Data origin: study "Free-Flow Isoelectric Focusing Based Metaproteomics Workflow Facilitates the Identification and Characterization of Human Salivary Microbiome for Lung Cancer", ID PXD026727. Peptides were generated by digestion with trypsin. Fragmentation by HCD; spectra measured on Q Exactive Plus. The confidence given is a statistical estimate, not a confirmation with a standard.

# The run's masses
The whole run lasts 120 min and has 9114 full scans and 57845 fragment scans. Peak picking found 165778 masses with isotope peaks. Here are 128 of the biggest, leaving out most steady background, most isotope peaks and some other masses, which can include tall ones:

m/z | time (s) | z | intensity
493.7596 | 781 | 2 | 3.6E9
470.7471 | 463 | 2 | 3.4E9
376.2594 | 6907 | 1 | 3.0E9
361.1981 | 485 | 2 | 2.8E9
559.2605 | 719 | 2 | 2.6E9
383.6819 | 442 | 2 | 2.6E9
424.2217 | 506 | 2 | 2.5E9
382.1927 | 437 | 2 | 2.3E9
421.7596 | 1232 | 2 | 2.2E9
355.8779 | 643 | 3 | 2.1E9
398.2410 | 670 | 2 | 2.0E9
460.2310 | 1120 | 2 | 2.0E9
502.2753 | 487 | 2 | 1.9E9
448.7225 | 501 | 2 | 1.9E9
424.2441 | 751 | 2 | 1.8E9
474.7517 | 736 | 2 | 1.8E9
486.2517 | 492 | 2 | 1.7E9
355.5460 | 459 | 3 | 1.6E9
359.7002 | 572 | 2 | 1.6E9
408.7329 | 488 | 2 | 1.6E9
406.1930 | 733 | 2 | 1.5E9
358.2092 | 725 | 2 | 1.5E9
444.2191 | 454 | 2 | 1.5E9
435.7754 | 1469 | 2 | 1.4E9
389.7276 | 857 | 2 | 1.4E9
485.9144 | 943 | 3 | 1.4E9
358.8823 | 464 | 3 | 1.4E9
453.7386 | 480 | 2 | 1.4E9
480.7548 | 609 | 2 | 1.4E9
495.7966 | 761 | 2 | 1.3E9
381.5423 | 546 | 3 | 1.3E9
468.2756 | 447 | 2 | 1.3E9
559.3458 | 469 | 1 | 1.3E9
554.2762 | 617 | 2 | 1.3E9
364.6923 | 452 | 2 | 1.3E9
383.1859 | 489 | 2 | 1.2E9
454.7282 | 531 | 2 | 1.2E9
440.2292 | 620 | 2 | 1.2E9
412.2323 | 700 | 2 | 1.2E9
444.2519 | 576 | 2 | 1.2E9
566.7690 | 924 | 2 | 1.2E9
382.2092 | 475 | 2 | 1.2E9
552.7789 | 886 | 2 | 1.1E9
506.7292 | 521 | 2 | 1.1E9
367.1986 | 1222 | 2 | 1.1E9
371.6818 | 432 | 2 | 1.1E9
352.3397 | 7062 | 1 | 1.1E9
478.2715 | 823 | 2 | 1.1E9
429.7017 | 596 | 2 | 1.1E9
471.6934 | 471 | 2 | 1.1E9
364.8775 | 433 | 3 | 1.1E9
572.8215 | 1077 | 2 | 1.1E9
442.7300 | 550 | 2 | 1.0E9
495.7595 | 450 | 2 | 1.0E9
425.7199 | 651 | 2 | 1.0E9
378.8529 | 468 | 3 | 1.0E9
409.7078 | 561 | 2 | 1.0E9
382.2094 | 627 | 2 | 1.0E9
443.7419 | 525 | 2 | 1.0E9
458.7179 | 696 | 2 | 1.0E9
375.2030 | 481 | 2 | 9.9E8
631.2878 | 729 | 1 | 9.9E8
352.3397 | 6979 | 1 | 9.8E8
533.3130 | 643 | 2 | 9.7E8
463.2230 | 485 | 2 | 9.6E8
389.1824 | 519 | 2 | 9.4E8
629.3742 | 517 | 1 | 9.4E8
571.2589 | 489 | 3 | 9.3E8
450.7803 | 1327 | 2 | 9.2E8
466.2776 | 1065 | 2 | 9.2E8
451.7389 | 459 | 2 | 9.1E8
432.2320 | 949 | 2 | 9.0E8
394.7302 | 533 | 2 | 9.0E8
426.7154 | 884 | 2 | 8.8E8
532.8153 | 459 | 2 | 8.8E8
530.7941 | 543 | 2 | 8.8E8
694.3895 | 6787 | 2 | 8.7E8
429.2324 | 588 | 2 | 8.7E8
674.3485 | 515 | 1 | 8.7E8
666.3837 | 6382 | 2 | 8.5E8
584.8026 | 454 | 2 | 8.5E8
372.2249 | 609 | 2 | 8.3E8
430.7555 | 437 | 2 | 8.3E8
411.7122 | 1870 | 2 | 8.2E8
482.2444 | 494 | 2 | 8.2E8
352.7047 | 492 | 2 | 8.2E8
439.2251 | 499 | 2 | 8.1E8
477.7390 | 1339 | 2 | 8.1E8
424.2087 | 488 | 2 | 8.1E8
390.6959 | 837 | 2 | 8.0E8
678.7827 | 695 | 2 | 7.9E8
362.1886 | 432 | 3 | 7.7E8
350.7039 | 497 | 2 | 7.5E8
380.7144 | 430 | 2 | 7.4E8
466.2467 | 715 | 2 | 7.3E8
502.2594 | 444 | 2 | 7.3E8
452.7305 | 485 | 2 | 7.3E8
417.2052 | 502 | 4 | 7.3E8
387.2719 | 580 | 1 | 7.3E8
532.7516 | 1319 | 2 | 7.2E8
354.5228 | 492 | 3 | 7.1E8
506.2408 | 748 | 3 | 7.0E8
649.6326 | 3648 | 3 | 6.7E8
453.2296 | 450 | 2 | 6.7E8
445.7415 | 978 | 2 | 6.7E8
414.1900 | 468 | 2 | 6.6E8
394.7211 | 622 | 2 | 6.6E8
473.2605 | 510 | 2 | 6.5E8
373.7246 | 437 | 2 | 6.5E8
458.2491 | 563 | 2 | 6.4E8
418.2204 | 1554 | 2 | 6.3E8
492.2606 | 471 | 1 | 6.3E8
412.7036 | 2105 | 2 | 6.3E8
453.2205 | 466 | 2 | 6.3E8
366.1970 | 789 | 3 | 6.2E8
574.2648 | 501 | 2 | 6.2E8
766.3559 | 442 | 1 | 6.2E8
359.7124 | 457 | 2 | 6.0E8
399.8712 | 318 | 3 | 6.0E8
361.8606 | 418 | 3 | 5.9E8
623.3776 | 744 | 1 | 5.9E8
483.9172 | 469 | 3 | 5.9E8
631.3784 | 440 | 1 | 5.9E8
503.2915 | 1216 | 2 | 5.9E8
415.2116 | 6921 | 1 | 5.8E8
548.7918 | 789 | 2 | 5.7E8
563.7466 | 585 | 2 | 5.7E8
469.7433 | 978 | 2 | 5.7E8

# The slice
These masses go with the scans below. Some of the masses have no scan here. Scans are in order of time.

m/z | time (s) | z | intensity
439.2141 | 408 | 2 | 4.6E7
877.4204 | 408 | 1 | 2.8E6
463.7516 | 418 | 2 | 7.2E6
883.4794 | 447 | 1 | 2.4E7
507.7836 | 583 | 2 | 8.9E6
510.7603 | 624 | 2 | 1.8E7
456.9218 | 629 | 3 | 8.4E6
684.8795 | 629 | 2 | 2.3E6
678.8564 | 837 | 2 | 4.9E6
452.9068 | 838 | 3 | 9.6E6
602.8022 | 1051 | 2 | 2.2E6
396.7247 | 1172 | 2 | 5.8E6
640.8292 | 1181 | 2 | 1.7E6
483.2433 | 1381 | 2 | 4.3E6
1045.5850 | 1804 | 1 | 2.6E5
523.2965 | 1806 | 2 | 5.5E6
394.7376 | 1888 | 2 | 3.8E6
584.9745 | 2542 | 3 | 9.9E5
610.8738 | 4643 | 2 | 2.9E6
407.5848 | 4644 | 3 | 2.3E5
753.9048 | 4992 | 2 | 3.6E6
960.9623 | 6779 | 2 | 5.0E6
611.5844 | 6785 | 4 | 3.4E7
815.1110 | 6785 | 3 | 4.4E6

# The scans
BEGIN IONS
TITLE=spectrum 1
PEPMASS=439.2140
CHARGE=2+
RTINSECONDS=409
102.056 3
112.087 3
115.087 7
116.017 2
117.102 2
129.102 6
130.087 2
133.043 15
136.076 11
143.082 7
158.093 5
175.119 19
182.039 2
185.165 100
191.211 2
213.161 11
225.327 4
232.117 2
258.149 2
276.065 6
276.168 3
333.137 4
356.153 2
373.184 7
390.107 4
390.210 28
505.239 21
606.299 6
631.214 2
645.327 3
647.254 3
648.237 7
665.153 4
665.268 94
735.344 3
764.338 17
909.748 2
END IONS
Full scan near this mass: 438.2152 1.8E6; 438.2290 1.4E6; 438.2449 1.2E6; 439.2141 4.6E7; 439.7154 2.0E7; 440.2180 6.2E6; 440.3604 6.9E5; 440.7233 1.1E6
Annotation:
  175.12 y1 +R
  276.17 y2 +T
  390.21 y3 +N
  505.24 y4 +D
  665.27 y5 +C[Carbamidomethyl]
  333.14 y5++
  764.34 y6 +V
  213.16 b2 +LV
  158.09 y1-NH3
  647.25 y5-H2O
  648.24 y5-NH3
  185.17 a2
  276.07 internal-C[Carbamidomethyl]D
  390.11 internal-C[Carbamidomethyl]DN
  112.09 imm. R-NH3
  133.04 imm. C(cam)
Putative IDs:
1. LVC[Carbamidomethyl]DNTR, probability 0.99

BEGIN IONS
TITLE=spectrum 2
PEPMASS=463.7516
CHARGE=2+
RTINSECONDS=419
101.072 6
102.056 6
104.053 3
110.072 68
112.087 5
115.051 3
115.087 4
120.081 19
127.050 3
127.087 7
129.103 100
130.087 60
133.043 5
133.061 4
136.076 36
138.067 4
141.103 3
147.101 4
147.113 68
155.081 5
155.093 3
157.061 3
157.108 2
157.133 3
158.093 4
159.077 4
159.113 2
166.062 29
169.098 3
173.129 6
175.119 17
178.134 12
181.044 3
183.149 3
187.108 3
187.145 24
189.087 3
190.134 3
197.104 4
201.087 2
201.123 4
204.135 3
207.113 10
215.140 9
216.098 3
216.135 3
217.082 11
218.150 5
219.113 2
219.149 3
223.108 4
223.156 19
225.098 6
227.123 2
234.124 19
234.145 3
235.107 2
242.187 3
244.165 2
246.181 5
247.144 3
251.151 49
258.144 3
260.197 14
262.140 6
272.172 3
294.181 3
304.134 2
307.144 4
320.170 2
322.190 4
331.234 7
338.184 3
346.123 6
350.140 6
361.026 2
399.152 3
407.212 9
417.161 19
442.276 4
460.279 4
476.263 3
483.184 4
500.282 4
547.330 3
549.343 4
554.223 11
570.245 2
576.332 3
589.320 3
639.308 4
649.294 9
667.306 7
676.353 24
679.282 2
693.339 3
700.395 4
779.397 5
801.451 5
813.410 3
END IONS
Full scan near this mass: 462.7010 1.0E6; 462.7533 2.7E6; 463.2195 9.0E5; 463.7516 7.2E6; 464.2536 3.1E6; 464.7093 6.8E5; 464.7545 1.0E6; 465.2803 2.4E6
Annotation:
  147.11 y1 +K
  260.20 y2 +I
  331.23 y3 +A
  460.28 y4 +E
  589.32 y5 +E
  676.35 y6 +S
  813.41 y7 +H
  407.21 y7++
  251.15 b2 +LH
  338.18 b3 +S
  667.31 b6 +EEA
  129.10 y1-H2O
  130.09 y1-NH3
  242.19 y2-H2O
  320.17 b3-H2O
  649.29 b6-H2O
  223.16 a2
  639.31 a6
  346.12 internal-SEE
  417.16 internal-SEEA
  483.18 internal-HSEE
  102.06 imm. E
  110.07 imm. H
Putative IDs:
1. LHSEEAIK, probability 0.99

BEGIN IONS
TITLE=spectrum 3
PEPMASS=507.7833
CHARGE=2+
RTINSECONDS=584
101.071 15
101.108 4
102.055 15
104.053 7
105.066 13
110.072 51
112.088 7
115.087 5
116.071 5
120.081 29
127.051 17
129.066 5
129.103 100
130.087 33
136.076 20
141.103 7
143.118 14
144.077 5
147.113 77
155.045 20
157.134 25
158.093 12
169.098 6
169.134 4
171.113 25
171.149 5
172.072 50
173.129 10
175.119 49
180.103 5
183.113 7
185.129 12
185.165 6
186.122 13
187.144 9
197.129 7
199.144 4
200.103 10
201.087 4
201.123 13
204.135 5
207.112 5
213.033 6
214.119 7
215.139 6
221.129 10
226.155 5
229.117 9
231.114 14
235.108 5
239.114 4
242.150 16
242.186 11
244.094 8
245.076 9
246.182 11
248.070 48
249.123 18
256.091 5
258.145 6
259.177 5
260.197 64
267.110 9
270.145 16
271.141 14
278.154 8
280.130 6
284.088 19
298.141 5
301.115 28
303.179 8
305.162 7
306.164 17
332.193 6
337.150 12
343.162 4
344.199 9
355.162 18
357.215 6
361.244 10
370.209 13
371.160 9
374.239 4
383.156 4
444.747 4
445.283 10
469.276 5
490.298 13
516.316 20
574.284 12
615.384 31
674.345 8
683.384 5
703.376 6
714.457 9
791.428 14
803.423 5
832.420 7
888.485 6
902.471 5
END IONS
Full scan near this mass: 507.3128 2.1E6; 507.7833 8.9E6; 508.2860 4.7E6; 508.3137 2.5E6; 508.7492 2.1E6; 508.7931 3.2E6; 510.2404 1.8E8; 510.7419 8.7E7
Annotation:
  147.11 y1 +K
  332.19 y3 +GQ
  445.28 y4 +L
  516.32 y5 +A
  129.07 b2 +AG
  242.15 b3 +L
  370.21 b4 +Q
  129.10 y1-H2O
  130.09 y1-NH3
  258.15 y2-NH3
  101.07 a2
  101.11 imm. K
  102.06 imm. E
Putative IDs:
1. AGLQEALGQK, probability 0.90

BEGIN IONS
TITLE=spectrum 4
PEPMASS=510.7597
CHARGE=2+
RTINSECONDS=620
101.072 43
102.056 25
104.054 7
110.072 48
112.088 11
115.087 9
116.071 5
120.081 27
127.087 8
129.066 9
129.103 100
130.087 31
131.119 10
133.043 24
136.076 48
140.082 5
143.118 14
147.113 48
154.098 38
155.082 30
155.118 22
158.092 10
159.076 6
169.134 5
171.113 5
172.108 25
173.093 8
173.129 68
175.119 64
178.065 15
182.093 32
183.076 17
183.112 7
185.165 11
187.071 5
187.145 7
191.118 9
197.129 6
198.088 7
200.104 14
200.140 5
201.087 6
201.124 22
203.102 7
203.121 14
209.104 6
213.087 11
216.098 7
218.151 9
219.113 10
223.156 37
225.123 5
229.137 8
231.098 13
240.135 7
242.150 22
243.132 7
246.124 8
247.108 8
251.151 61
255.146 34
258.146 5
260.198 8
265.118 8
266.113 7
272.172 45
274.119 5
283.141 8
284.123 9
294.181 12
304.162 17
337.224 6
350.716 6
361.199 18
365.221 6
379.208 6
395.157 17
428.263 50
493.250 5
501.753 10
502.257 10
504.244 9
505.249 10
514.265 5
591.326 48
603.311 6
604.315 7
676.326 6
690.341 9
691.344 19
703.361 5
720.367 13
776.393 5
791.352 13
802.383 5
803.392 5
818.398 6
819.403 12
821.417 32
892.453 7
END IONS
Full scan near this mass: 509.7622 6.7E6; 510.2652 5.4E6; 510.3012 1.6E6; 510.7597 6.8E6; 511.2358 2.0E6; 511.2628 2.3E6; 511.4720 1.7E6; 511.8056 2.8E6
Annotation:
  175.12 y1 +R
  272.17 y2 +P
  428.26 y4 +GV
  591.33 y5 +Y
  720.37 y6 +E
  821.42 y7 +T
  892.45 y8 +A
  200.10 b2 +QA
  158.09 y1-NH3
  255.15 y2-NH3
  182.09 b2-H2O
  183.08 b2-NH3
  283.14 b3-H2O
  284.12 b3-NH3
  101.07 a1
  172.11 a2
  501.75 parent-H2O++
  102.06 imm. E
  112.09 imm. R-NH3
  136.08 imm. Y
  502.26 parent-H2O++ M+1
Putative IDs:
1. QATEYGVPR, probability 0.99

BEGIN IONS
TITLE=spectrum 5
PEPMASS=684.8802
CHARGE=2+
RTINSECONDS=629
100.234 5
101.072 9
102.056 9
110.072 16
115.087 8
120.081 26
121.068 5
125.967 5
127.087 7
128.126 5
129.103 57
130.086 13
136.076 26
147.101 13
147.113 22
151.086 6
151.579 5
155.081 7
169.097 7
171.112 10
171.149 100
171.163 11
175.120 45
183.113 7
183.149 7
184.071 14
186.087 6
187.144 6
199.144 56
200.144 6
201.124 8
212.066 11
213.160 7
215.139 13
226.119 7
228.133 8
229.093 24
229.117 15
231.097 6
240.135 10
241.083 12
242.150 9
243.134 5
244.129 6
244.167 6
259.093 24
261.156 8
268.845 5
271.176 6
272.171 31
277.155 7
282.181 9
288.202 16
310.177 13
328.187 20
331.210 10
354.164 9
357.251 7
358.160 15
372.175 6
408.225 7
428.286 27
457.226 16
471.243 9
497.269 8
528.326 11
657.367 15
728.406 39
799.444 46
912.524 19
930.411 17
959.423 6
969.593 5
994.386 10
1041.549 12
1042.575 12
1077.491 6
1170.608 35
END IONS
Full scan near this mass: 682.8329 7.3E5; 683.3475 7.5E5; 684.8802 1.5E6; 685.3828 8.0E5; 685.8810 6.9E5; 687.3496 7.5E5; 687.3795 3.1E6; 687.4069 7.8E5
Annotation:
  175.12 y1 +R
  272.17 y2 +P
  528.33 y4 +QK
  657.37 y5 +E
  728.41 y6 +A
  799.44 y7 +A
  912.52 y8 +L
  1170.61 y10 +EE
  199.14 b2 +VV
  328.19 b3 +E
  457.23 b4 +E
  310.18 b3-H2O
  171.15 a2
  354.16 internal-EEL-H2O
  358.16 internal-VEE
  372.18 internal-EEL
  471.24 internal-VEEL
  101.07 imm. Q
  102.06 imm. E
  200.14 b2 M+1
Putative IDs:
1. VVEELAAEQKPR, probability 0.99

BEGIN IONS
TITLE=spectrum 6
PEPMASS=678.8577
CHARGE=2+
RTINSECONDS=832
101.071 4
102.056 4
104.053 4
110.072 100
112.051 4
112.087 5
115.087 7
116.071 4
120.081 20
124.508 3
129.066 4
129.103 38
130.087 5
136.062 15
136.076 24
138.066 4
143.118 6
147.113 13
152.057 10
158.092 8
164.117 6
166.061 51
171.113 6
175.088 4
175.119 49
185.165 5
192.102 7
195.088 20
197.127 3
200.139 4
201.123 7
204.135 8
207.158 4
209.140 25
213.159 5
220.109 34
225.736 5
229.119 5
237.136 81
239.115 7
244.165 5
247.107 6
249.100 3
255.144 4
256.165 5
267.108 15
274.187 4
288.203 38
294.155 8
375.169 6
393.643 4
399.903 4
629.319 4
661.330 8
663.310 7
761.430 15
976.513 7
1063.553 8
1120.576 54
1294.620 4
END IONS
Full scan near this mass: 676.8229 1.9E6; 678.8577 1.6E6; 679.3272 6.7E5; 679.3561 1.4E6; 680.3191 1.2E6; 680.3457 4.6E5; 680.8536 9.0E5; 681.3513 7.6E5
Annotation:
  175.12 y1 +R
  274.19 y2 +V
  761.43 y6
  976.51 y8 +TN
  1063.55 y9 +S
  1120.58 y10 +G
  629.32 y11++ +H
  237.14 b2 +VH
  294.16 b3 +G
  158.09 y1-NH3
  209.14 a2
  185.17 internal-IV-CO
  195.09 internal-HG
  213.16 internal-IV
  375.17 internal-NPY
  110.07 imm. H
  112.09 imm. R-NH3
  136.08 imm. Y
Putative IDs:
1. VHGSTNPYNIVR, probability 0.99

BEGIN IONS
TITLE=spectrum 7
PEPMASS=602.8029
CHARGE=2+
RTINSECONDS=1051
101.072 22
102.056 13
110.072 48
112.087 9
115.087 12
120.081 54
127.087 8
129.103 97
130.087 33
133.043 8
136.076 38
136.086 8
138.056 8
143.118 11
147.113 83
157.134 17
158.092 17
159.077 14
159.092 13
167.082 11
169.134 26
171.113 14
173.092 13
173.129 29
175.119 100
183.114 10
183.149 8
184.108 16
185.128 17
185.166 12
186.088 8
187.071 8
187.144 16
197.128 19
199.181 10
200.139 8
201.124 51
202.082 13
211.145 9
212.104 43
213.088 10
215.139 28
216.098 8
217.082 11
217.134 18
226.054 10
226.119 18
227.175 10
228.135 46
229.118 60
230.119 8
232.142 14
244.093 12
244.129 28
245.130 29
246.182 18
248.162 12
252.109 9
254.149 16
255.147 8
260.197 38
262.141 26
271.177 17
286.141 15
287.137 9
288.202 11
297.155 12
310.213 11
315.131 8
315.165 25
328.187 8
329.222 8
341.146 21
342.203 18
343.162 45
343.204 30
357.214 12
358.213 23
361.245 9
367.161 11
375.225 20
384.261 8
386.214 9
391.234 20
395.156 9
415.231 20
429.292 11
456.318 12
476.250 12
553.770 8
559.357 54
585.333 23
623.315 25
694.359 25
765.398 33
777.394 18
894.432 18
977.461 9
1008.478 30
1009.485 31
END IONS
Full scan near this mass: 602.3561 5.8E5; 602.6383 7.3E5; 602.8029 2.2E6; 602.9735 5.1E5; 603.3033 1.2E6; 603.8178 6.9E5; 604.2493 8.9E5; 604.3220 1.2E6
Annotation:
  175.12 y1 +R
  476.25 y4 +ETA
  623.32 y5 +F
  694.36 y6 +A
  765.40 y7 +A
  894.43 y8 +E
  1008.48 y9 +N
  197.13 b2 +VP
  158.09 y1-NH3
  169.13 a2
  102.06 imm. E
  112.09 imm. R-NH3
  120.08 imm. F
  1009.49 y9 M+1
Putative IDs:
1. VPNEAAFETAR, probability 0.99

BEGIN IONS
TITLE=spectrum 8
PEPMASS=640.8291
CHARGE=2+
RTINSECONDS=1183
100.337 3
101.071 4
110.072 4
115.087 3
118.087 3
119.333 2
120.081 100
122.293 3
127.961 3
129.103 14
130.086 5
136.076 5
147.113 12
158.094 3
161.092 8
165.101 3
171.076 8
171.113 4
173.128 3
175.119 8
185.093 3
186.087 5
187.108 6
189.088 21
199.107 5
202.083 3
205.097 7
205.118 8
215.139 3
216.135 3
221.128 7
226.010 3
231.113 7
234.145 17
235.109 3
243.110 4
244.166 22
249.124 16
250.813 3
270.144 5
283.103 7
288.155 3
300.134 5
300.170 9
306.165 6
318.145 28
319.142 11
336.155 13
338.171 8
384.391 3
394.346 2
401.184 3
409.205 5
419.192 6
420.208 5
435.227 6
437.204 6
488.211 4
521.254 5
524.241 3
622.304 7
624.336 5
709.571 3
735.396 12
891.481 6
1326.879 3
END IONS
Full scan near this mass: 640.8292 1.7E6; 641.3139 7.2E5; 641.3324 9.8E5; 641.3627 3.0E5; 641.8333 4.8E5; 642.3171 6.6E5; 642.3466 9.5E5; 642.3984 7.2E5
Annotation:
  147.11 y1 +K
  234.15 y2 +S
  420.21 y4 +AD
  521.25 y5 +T
  622.30 y6 +T
  735.40 y7 +I
  891.48 y9 +GV
  205.10 b2 +FG
  319.14 b3 +N
  129.10 y1-H2O
  130.09 y1-NH3
  216.14 y2-H2O
  243.11 internal-GNA
  300.13 internal-GNAG
  120.08 imm. F
Putative IDs:
1. FGNAGVITTADSK, probability 0.99

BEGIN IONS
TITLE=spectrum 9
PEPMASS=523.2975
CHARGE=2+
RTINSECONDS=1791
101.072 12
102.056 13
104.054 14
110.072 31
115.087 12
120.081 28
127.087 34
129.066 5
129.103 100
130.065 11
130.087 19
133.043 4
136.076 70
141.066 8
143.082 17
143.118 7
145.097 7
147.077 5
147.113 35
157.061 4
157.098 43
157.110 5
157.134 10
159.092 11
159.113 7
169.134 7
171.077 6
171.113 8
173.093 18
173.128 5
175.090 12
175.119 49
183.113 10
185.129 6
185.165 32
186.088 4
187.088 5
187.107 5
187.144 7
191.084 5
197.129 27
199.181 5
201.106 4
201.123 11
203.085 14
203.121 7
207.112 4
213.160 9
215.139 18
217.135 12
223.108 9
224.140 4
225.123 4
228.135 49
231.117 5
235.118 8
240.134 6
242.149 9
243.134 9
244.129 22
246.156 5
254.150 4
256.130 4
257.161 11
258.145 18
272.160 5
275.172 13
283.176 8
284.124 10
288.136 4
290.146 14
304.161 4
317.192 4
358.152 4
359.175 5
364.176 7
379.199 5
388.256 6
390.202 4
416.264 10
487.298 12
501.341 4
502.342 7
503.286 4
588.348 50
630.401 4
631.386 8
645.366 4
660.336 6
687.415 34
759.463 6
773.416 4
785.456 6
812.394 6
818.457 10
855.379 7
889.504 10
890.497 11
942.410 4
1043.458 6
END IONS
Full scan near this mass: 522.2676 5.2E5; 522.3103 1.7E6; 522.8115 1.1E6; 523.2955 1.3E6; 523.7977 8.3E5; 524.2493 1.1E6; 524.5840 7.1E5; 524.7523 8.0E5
Annotation:
  175.12 y1 +R
  246.16 y2 +A
  317.19 y3 +A
  416.26 y4 +V
  487.30 y5 +A
  588.35 y6 +T
  687.42 y7 +V
  818.46 y8 +M
  889.50 y9 +A
  157.10 b2 +GV
  228.14 b3 +A
  359.18 b4 +M
  157.11 y1-H2O
  129.10 a2
  242.15 internal-AVA
  254.15 internal-VTA-H2O
  272.16 internal-VTA
  104.05 imm. M
  890.50 y9 M+1
Putative IDs:
1. GVAMVTAVAAR, probability 0.99

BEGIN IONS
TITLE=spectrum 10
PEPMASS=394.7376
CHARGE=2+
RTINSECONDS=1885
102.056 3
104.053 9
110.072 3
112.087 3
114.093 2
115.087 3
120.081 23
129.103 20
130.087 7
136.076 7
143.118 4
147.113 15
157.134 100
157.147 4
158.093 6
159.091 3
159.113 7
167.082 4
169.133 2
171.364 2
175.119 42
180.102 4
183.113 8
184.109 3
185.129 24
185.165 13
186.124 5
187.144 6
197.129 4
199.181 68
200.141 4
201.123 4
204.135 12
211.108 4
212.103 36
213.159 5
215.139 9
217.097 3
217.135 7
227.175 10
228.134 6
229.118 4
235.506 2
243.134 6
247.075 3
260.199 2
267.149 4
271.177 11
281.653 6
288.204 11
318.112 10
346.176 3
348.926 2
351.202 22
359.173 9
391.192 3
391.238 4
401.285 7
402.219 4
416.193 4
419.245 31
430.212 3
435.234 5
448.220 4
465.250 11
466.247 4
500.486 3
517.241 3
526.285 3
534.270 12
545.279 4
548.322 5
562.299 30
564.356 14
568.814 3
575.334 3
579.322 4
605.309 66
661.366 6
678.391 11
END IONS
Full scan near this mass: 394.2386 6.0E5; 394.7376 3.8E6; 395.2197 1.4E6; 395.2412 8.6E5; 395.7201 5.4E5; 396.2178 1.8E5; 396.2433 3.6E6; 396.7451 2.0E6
Annotation:
  147.11 y1 +K
  204.14 y2 +G
  351.20 y3 +F
  465.25 y4 +N
  562.30 y5 +P
  281.65 y5++
  227.18 b2 +LL
  129.10 y1-H2O
  130.09 y1-NH3
  186.12 y2-H2O
  448.22 y4-NH3
  199.18 a2
  359.17 internal-PNF
  416.19 internal-PNFG
  120.08 imm. F
  466.25 y4 M+1
Putative IDs:
1. LLPNFGK, probability 0.99

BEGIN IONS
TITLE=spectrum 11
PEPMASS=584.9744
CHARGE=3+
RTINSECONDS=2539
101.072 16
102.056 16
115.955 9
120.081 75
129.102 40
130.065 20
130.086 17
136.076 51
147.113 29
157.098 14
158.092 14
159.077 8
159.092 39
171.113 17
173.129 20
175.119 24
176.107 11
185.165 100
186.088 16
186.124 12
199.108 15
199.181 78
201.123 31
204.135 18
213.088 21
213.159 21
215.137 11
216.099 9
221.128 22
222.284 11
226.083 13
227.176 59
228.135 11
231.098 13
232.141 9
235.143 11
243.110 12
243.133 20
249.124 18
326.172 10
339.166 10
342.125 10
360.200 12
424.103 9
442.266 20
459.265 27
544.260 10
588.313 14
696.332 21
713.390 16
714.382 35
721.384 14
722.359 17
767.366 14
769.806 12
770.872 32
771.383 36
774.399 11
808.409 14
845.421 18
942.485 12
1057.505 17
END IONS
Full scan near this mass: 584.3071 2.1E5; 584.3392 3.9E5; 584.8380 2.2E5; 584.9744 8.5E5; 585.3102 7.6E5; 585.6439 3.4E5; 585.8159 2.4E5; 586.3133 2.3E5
Annotation:
  175.12 y1 +R
  232.14 y2 +G
  360.20 y3 +Q
  459.27 y4 +V
  588.31 y5 +E
  774.40 y6 +W
  845.42 y7 +A
  1057.51 y9 +PD
  722.36 y12++ +TER
  770.87 y13++ +P
  213.16 b2 +VL
  158.09 y1-NH3
  185.17 a2
  696.33 internal-PTERPD
  101.07 imm. Q
  102.06 imm. E
  159.09 imm. W
  771.38 y13++ M+1
Putative IDs:
1. VLPTERPDAWEVQGR, probability 0.99

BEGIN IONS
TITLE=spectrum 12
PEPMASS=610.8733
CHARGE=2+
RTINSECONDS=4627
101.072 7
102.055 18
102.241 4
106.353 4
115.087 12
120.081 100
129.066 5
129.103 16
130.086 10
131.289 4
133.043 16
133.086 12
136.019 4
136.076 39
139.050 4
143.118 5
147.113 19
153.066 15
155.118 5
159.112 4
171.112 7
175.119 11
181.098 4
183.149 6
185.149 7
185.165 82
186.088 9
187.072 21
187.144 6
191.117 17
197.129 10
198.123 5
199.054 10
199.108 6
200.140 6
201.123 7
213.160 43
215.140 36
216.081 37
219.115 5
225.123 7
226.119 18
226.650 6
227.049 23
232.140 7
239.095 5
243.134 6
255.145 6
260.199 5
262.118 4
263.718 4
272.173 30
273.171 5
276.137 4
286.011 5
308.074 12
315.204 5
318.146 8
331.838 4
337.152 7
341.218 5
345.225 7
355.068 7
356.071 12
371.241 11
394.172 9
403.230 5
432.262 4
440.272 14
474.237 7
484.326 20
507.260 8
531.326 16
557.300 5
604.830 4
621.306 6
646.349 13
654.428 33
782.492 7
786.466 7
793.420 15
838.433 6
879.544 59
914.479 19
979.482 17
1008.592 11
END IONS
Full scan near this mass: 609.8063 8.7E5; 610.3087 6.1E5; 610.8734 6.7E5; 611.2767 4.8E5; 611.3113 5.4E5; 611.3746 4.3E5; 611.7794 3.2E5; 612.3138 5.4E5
Annotation:
  175.12 y1 +R
  272.17 y2 +P
  371.24 y3 +V
  484.33 y4 +L
  654.43 y6 +GL
  782.49 y7 +Q
  879.54 y8 +P
  440.27 y8++
  1008.59 y9 +E
  213.16 b2 +VI
  255.15 y2-NH3
  185.17 a2
  101.07 imm. Q
  102.06 imm. E
  273.17 y2 M+1
Putative IDs:
1. VIEPQGLLVPR, probability 0.99

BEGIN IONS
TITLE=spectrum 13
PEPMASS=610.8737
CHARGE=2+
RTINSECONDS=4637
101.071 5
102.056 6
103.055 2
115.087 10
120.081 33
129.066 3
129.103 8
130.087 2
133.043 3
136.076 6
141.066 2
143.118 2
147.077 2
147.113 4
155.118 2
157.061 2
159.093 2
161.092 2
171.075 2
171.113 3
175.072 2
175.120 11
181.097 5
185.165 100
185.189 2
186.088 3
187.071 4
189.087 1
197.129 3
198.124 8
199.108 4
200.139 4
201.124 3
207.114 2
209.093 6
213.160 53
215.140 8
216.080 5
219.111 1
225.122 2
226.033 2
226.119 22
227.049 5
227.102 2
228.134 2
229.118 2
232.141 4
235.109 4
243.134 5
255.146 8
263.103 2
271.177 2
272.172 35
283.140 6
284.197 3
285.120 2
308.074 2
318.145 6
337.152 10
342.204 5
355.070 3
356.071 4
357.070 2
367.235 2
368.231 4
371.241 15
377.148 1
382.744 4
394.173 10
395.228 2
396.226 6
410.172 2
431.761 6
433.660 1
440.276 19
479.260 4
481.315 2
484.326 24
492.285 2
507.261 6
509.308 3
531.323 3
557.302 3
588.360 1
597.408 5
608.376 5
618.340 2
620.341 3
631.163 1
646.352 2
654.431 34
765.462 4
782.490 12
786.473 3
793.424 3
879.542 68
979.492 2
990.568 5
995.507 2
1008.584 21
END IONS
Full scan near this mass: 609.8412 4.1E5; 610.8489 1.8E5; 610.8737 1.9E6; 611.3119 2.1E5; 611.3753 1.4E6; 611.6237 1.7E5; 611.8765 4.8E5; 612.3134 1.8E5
Same precursor as scan 12 and at about the same time. Recurring here: that scan's y2, y3, y4, y6, y7, y8, y8++ and y9.
Annotation:
  175.12 y1 +R
  272.17 y2 +P
  371.24 y3 +V
  484.33 y4 +L
  597.41 y5 +L
  654.43 y6 +G
  782.49 y7 +Q
  879.54 y8 +P
  440.28 y8++
  1008.58 y9 +E
  213.16 b2 +VI
  342.20 b3 +E
  255.15 y2-NH3
  765.46 y7-NH3
  431.76 y8-NH3++
  990.57 y9-H2O
  185.17 a2
  143.12 internal-GL-CO
  171.11 internal-GL
  186.09 internal-QG
  197.13 internal-VP
  198.12 internal-PQ-CO
  199.11 internal-EP-CO
  209.09 internal-EP-H2O
  215.14 internal-IE-CO
  225.12 internal-IE-H2O
  226.12 internal-PQ
  227.10 internal-EP
  243.13 internal-IE
  283.14 internal-PQG
  284.20 internal-GLL
  396.23 internal-PQGL
  509.31 internal-PQGLL
  608.38 internal-PQGLLV
  101.07 imm. Q
  102.06 imm. E
Putative IDs:
1. VIEPQGLLVPR, probability 0.99

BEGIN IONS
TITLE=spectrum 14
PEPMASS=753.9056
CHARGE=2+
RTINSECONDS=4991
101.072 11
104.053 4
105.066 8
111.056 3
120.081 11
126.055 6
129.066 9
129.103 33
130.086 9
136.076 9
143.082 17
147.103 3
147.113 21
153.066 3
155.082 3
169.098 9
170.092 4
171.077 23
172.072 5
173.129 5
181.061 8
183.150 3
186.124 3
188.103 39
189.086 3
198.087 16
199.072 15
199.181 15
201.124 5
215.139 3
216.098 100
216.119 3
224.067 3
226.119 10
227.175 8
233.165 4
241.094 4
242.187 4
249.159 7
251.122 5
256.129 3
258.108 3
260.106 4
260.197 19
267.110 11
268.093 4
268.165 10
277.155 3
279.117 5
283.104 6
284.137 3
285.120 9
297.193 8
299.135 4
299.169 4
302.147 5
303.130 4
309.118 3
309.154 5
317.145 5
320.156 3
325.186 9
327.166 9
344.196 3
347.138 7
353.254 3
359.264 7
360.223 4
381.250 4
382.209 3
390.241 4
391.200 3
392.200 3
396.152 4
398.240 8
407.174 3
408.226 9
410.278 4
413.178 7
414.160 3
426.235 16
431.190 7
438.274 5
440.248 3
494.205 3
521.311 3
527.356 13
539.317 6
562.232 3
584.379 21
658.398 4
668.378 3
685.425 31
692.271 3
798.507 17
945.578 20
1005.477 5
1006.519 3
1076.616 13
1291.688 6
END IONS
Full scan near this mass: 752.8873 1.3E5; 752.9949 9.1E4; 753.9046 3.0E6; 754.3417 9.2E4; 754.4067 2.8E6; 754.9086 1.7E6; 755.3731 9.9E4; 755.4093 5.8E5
Annotation:
  147.11 y1 +K
  260.20 y2 +I
  359.26 y3 +V
  527.36 y5 +PA
  584.38 y6 +G
  685.43 y7 +T
  798.51 y8 +I
  945.58 y9 +F
  1076.62 y10 +M
  216.10 b2 +NT
  303.13 b3 +S
  431.19 b4 +Q
  562.23 b5 +M
  129.10 y1-H2O
  130.09 y1-NH3
  242.19 y2-H2O
  198.09 b2-H2O
  199.07 b2-NH3
  285.12 b3-H2O
  413.18 b4-H2O
  414.16 b4-NH3
  692.27 b6-NH3
  188.10 a2
  155.08 internal-GP
  169.10 internal-PA
  171.08 internal-TS-H2O
  189.09 internal-TS
  215.14 internal-IT
  226.12 internal-GPA
  251.12 internal-MF-CO
  256.13 internal-TGP
  260.11 internal-QM
  268.17 internal-PAV
  279.12 internal-MF
  299.14 internal-TSQ-H2O
  317.15 internal-TSQ
  325.19 internal-GPAV
  327.17 internal-TGPA
  347.14 internal-SQM
  381.25 internal-PAVI
  392.20 internal-MFI
  407.17 internal-QMF
  494.21 internal-SQMF
  101.07 imm. Q
  104.05 imm. M
  120.08 imm. F
Putative IDs:
1. NTSQMFITGPAVIK, probability 0.99

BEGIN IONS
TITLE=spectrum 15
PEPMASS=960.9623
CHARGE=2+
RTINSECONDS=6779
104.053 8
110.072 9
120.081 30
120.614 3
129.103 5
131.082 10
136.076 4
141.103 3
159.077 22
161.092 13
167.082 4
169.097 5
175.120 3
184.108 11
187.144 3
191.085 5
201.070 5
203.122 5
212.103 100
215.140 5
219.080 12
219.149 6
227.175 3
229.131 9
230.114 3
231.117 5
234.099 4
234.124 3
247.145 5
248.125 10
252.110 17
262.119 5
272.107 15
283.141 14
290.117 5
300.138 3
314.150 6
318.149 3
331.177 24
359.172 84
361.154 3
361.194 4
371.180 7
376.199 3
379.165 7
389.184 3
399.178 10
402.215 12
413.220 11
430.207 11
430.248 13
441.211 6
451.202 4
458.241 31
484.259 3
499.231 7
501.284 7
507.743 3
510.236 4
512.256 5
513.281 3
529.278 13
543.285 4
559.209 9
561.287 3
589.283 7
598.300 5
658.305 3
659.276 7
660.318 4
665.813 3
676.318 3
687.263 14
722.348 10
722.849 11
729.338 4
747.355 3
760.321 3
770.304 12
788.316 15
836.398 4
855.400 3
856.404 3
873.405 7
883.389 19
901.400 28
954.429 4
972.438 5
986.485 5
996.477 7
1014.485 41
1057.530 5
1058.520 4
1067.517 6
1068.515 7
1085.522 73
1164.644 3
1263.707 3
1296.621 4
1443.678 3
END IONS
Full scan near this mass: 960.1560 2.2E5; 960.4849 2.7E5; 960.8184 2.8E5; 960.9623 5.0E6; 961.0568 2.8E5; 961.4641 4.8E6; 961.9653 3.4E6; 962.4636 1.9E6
Annotation:
  161.09 y2 +AA
  248.13 y3 +S
  379.17 y4 +M
  836.40 y8
  252.11 b3 +GGH
  399.18 b4 +F
  559.21 b5 +C[Carbamidomethyl]
  687.26 b7 +GA
  788.32 b8 +T
  901.40 b9 +L
  451.20 b9++
  1014.49 b10 +I
  507.74 b10++
  1085.52 b11 +A
  1296.62 b13 +PN
  1443.68 b14 +F
  722.35 b14++
  230.11 y3-H2O
  361.15 y4-H2O
  234.10 b3-H2O
  770.30 b8-H2O
  883.39 b9-H2O
  996.48 b10-H2O
  1067.52 b11-H2O
  371.18 a4
  659.28 a7
  760.32 a8
  873.41 a9
  986.49 a10
  1057.53 a11
  272.11 internal-MSA-H2O
  283.14 internal-APN
  290.12 internal-MSA
  300.14 internal-VMS-H2O
  318.15 internal-VMS
  359.17 internal-PNF
  361.19 internal-NFV
  389.18 internal-VMSA
  430.21 internal-APNF
  458.24 internal-PNFV
  589.28 internal-PNFVM
  676.32 internal-PNFVMS
  104.05 imm. M
  110.07 imm. H
  120.08 imm. F
  722.85 b14++ M+1
  1058.52 a11 M+1
  1068.52 b11-H2O M+1
Putative IDs:
1. GGHFC[Carbamidomethyl]GATLIAPNFVMSAA, probability 0.99

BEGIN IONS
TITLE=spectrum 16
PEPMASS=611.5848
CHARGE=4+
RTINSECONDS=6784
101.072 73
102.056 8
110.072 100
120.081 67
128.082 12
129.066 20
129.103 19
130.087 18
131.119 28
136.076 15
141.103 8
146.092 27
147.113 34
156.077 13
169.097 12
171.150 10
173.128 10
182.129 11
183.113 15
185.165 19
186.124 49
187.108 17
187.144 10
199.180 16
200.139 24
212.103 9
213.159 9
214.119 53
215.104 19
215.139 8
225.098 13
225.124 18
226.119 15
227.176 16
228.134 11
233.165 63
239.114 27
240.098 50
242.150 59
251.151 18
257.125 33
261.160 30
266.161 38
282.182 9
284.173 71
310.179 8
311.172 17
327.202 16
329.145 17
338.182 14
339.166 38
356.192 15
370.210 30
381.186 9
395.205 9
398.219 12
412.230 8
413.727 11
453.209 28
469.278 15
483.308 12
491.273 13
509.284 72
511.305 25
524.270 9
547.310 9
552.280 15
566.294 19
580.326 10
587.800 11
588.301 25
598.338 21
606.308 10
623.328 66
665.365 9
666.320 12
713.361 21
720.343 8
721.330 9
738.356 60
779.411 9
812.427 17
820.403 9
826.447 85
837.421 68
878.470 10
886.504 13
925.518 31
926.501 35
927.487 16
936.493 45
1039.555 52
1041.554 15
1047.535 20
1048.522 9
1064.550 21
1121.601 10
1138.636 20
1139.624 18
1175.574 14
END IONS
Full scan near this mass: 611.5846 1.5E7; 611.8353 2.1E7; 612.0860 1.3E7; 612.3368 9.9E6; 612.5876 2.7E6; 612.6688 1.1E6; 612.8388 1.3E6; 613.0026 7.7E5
Annotation:
  147.11 y1 +K
  284.17 y2 +H
  412.23 y3 +Q
  509.28 y4 +P
  623.33 y5 +N
  738.36 y6 +D
  837.42 y7 +V
  936.49 y8 +V
  1064.55 y9 +Q
  261.16 b2 +IF
  511.31 b4 +IH
  598.34 b5 +S
  826.45 b7 +LD
  413.73 b7++
  925.52 b8 +V
  1039.56 b9 +N
  1138.64 b10 +V
  129.10 y1-H2O
  130.09 y1-NH3
  266.16 y2-H2O
  395.21 y3-NH3
  491.27 y4-H2O
  606.31 y5-NH3
  720.34 y6-H2O
  721.33 y6-NH3
  820.40 y7-NH3
  1047.54 y9-NH3
  524.27 y9-NH3++
  1175.57 y10-NH3
  587.80 y10-H2O++
  588.30 y10-NH3++
  580.33 b5-H2O
  1121.60 b10-NH3
  233.17 a2
  483.31 a4
  185.17 internal-VI-CO
  186.12 internal-VN-CO
  187.11 internal-DV-CO
  200.14 internal-QV-CO
  212.10 internal-NP
  213.16 internal-VI
  214.12 internal-VN
  215.10 internal-DV
  225.10 internal-HS
  226.12 internal-PQ
  228.13 internal-QV
  242.15 internal-IQ
  251.15 internal-IH
  257.13 internal-QQ
  327.20 internal-NVI
  329.15 internal-DVN
  338.18 internal-IHS
  356.19 internal-QQV
  370.21 internal-IQQ
  398.22 internal-FIH
  453.21 internal-HSLD
  469.28 internal-VIQQ
  101.07 imm. Q
  110.07 imm. H
  120.08 imm. F
  1048.52 y9-NH3 M+1
  1139.62 b10 M+1
Putative IDs:
1. IFIHSLDVNVIQQVVDNPQHK, probability 0.99

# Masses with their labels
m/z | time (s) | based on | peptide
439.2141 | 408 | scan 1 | LVC[Carbamidomethyl]DNTR
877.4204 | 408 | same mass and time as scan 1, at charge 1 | LVC[Carbamidomethyl]DNTR
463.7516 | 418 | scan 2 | LHSEEAIK
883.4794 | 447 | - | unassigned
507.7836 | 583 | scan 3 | AGLQEALGQK
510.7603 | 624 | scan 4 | QATEYGVPR
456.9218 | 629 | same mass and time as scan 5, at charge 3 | VVEELAAEQKPR
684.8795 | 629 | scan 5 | VVEELAAEQKPR
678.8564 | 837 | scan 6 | VHGSTNPYNIVR
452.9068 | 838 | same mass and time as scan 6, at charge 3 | VHGSTNPYNIVR
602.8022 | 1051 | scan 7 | VPNEAAFETAR
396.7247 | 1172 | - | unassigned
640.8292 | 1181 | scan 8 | FGNAGVITTADSK
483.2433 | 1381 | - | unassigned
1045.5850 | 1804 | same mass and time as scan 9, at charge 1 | GVAMVTAVAAR
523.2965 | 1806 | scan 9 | GVAMVTAVAAR
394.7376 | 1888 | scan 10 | LLPNFGK
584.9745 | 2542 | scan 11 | VLPTERPDAWEVQGR
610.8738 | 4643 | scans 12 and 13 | VIEPQGLLVPR
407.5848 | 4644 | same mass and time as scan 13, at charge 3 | VIEPQGLLVPR
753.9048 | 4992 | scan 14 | NTSQMFITGPAVIK
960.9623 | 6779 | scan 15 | GGHFC[Carbamidomethyl]GATLIAPNFVMSAA
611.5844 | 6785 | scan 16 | IFIHSLDVNVIQQVVDNPQHK
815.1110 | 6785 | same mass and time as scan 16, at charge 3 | IFIHSLDVNVIQQVVDNPQHK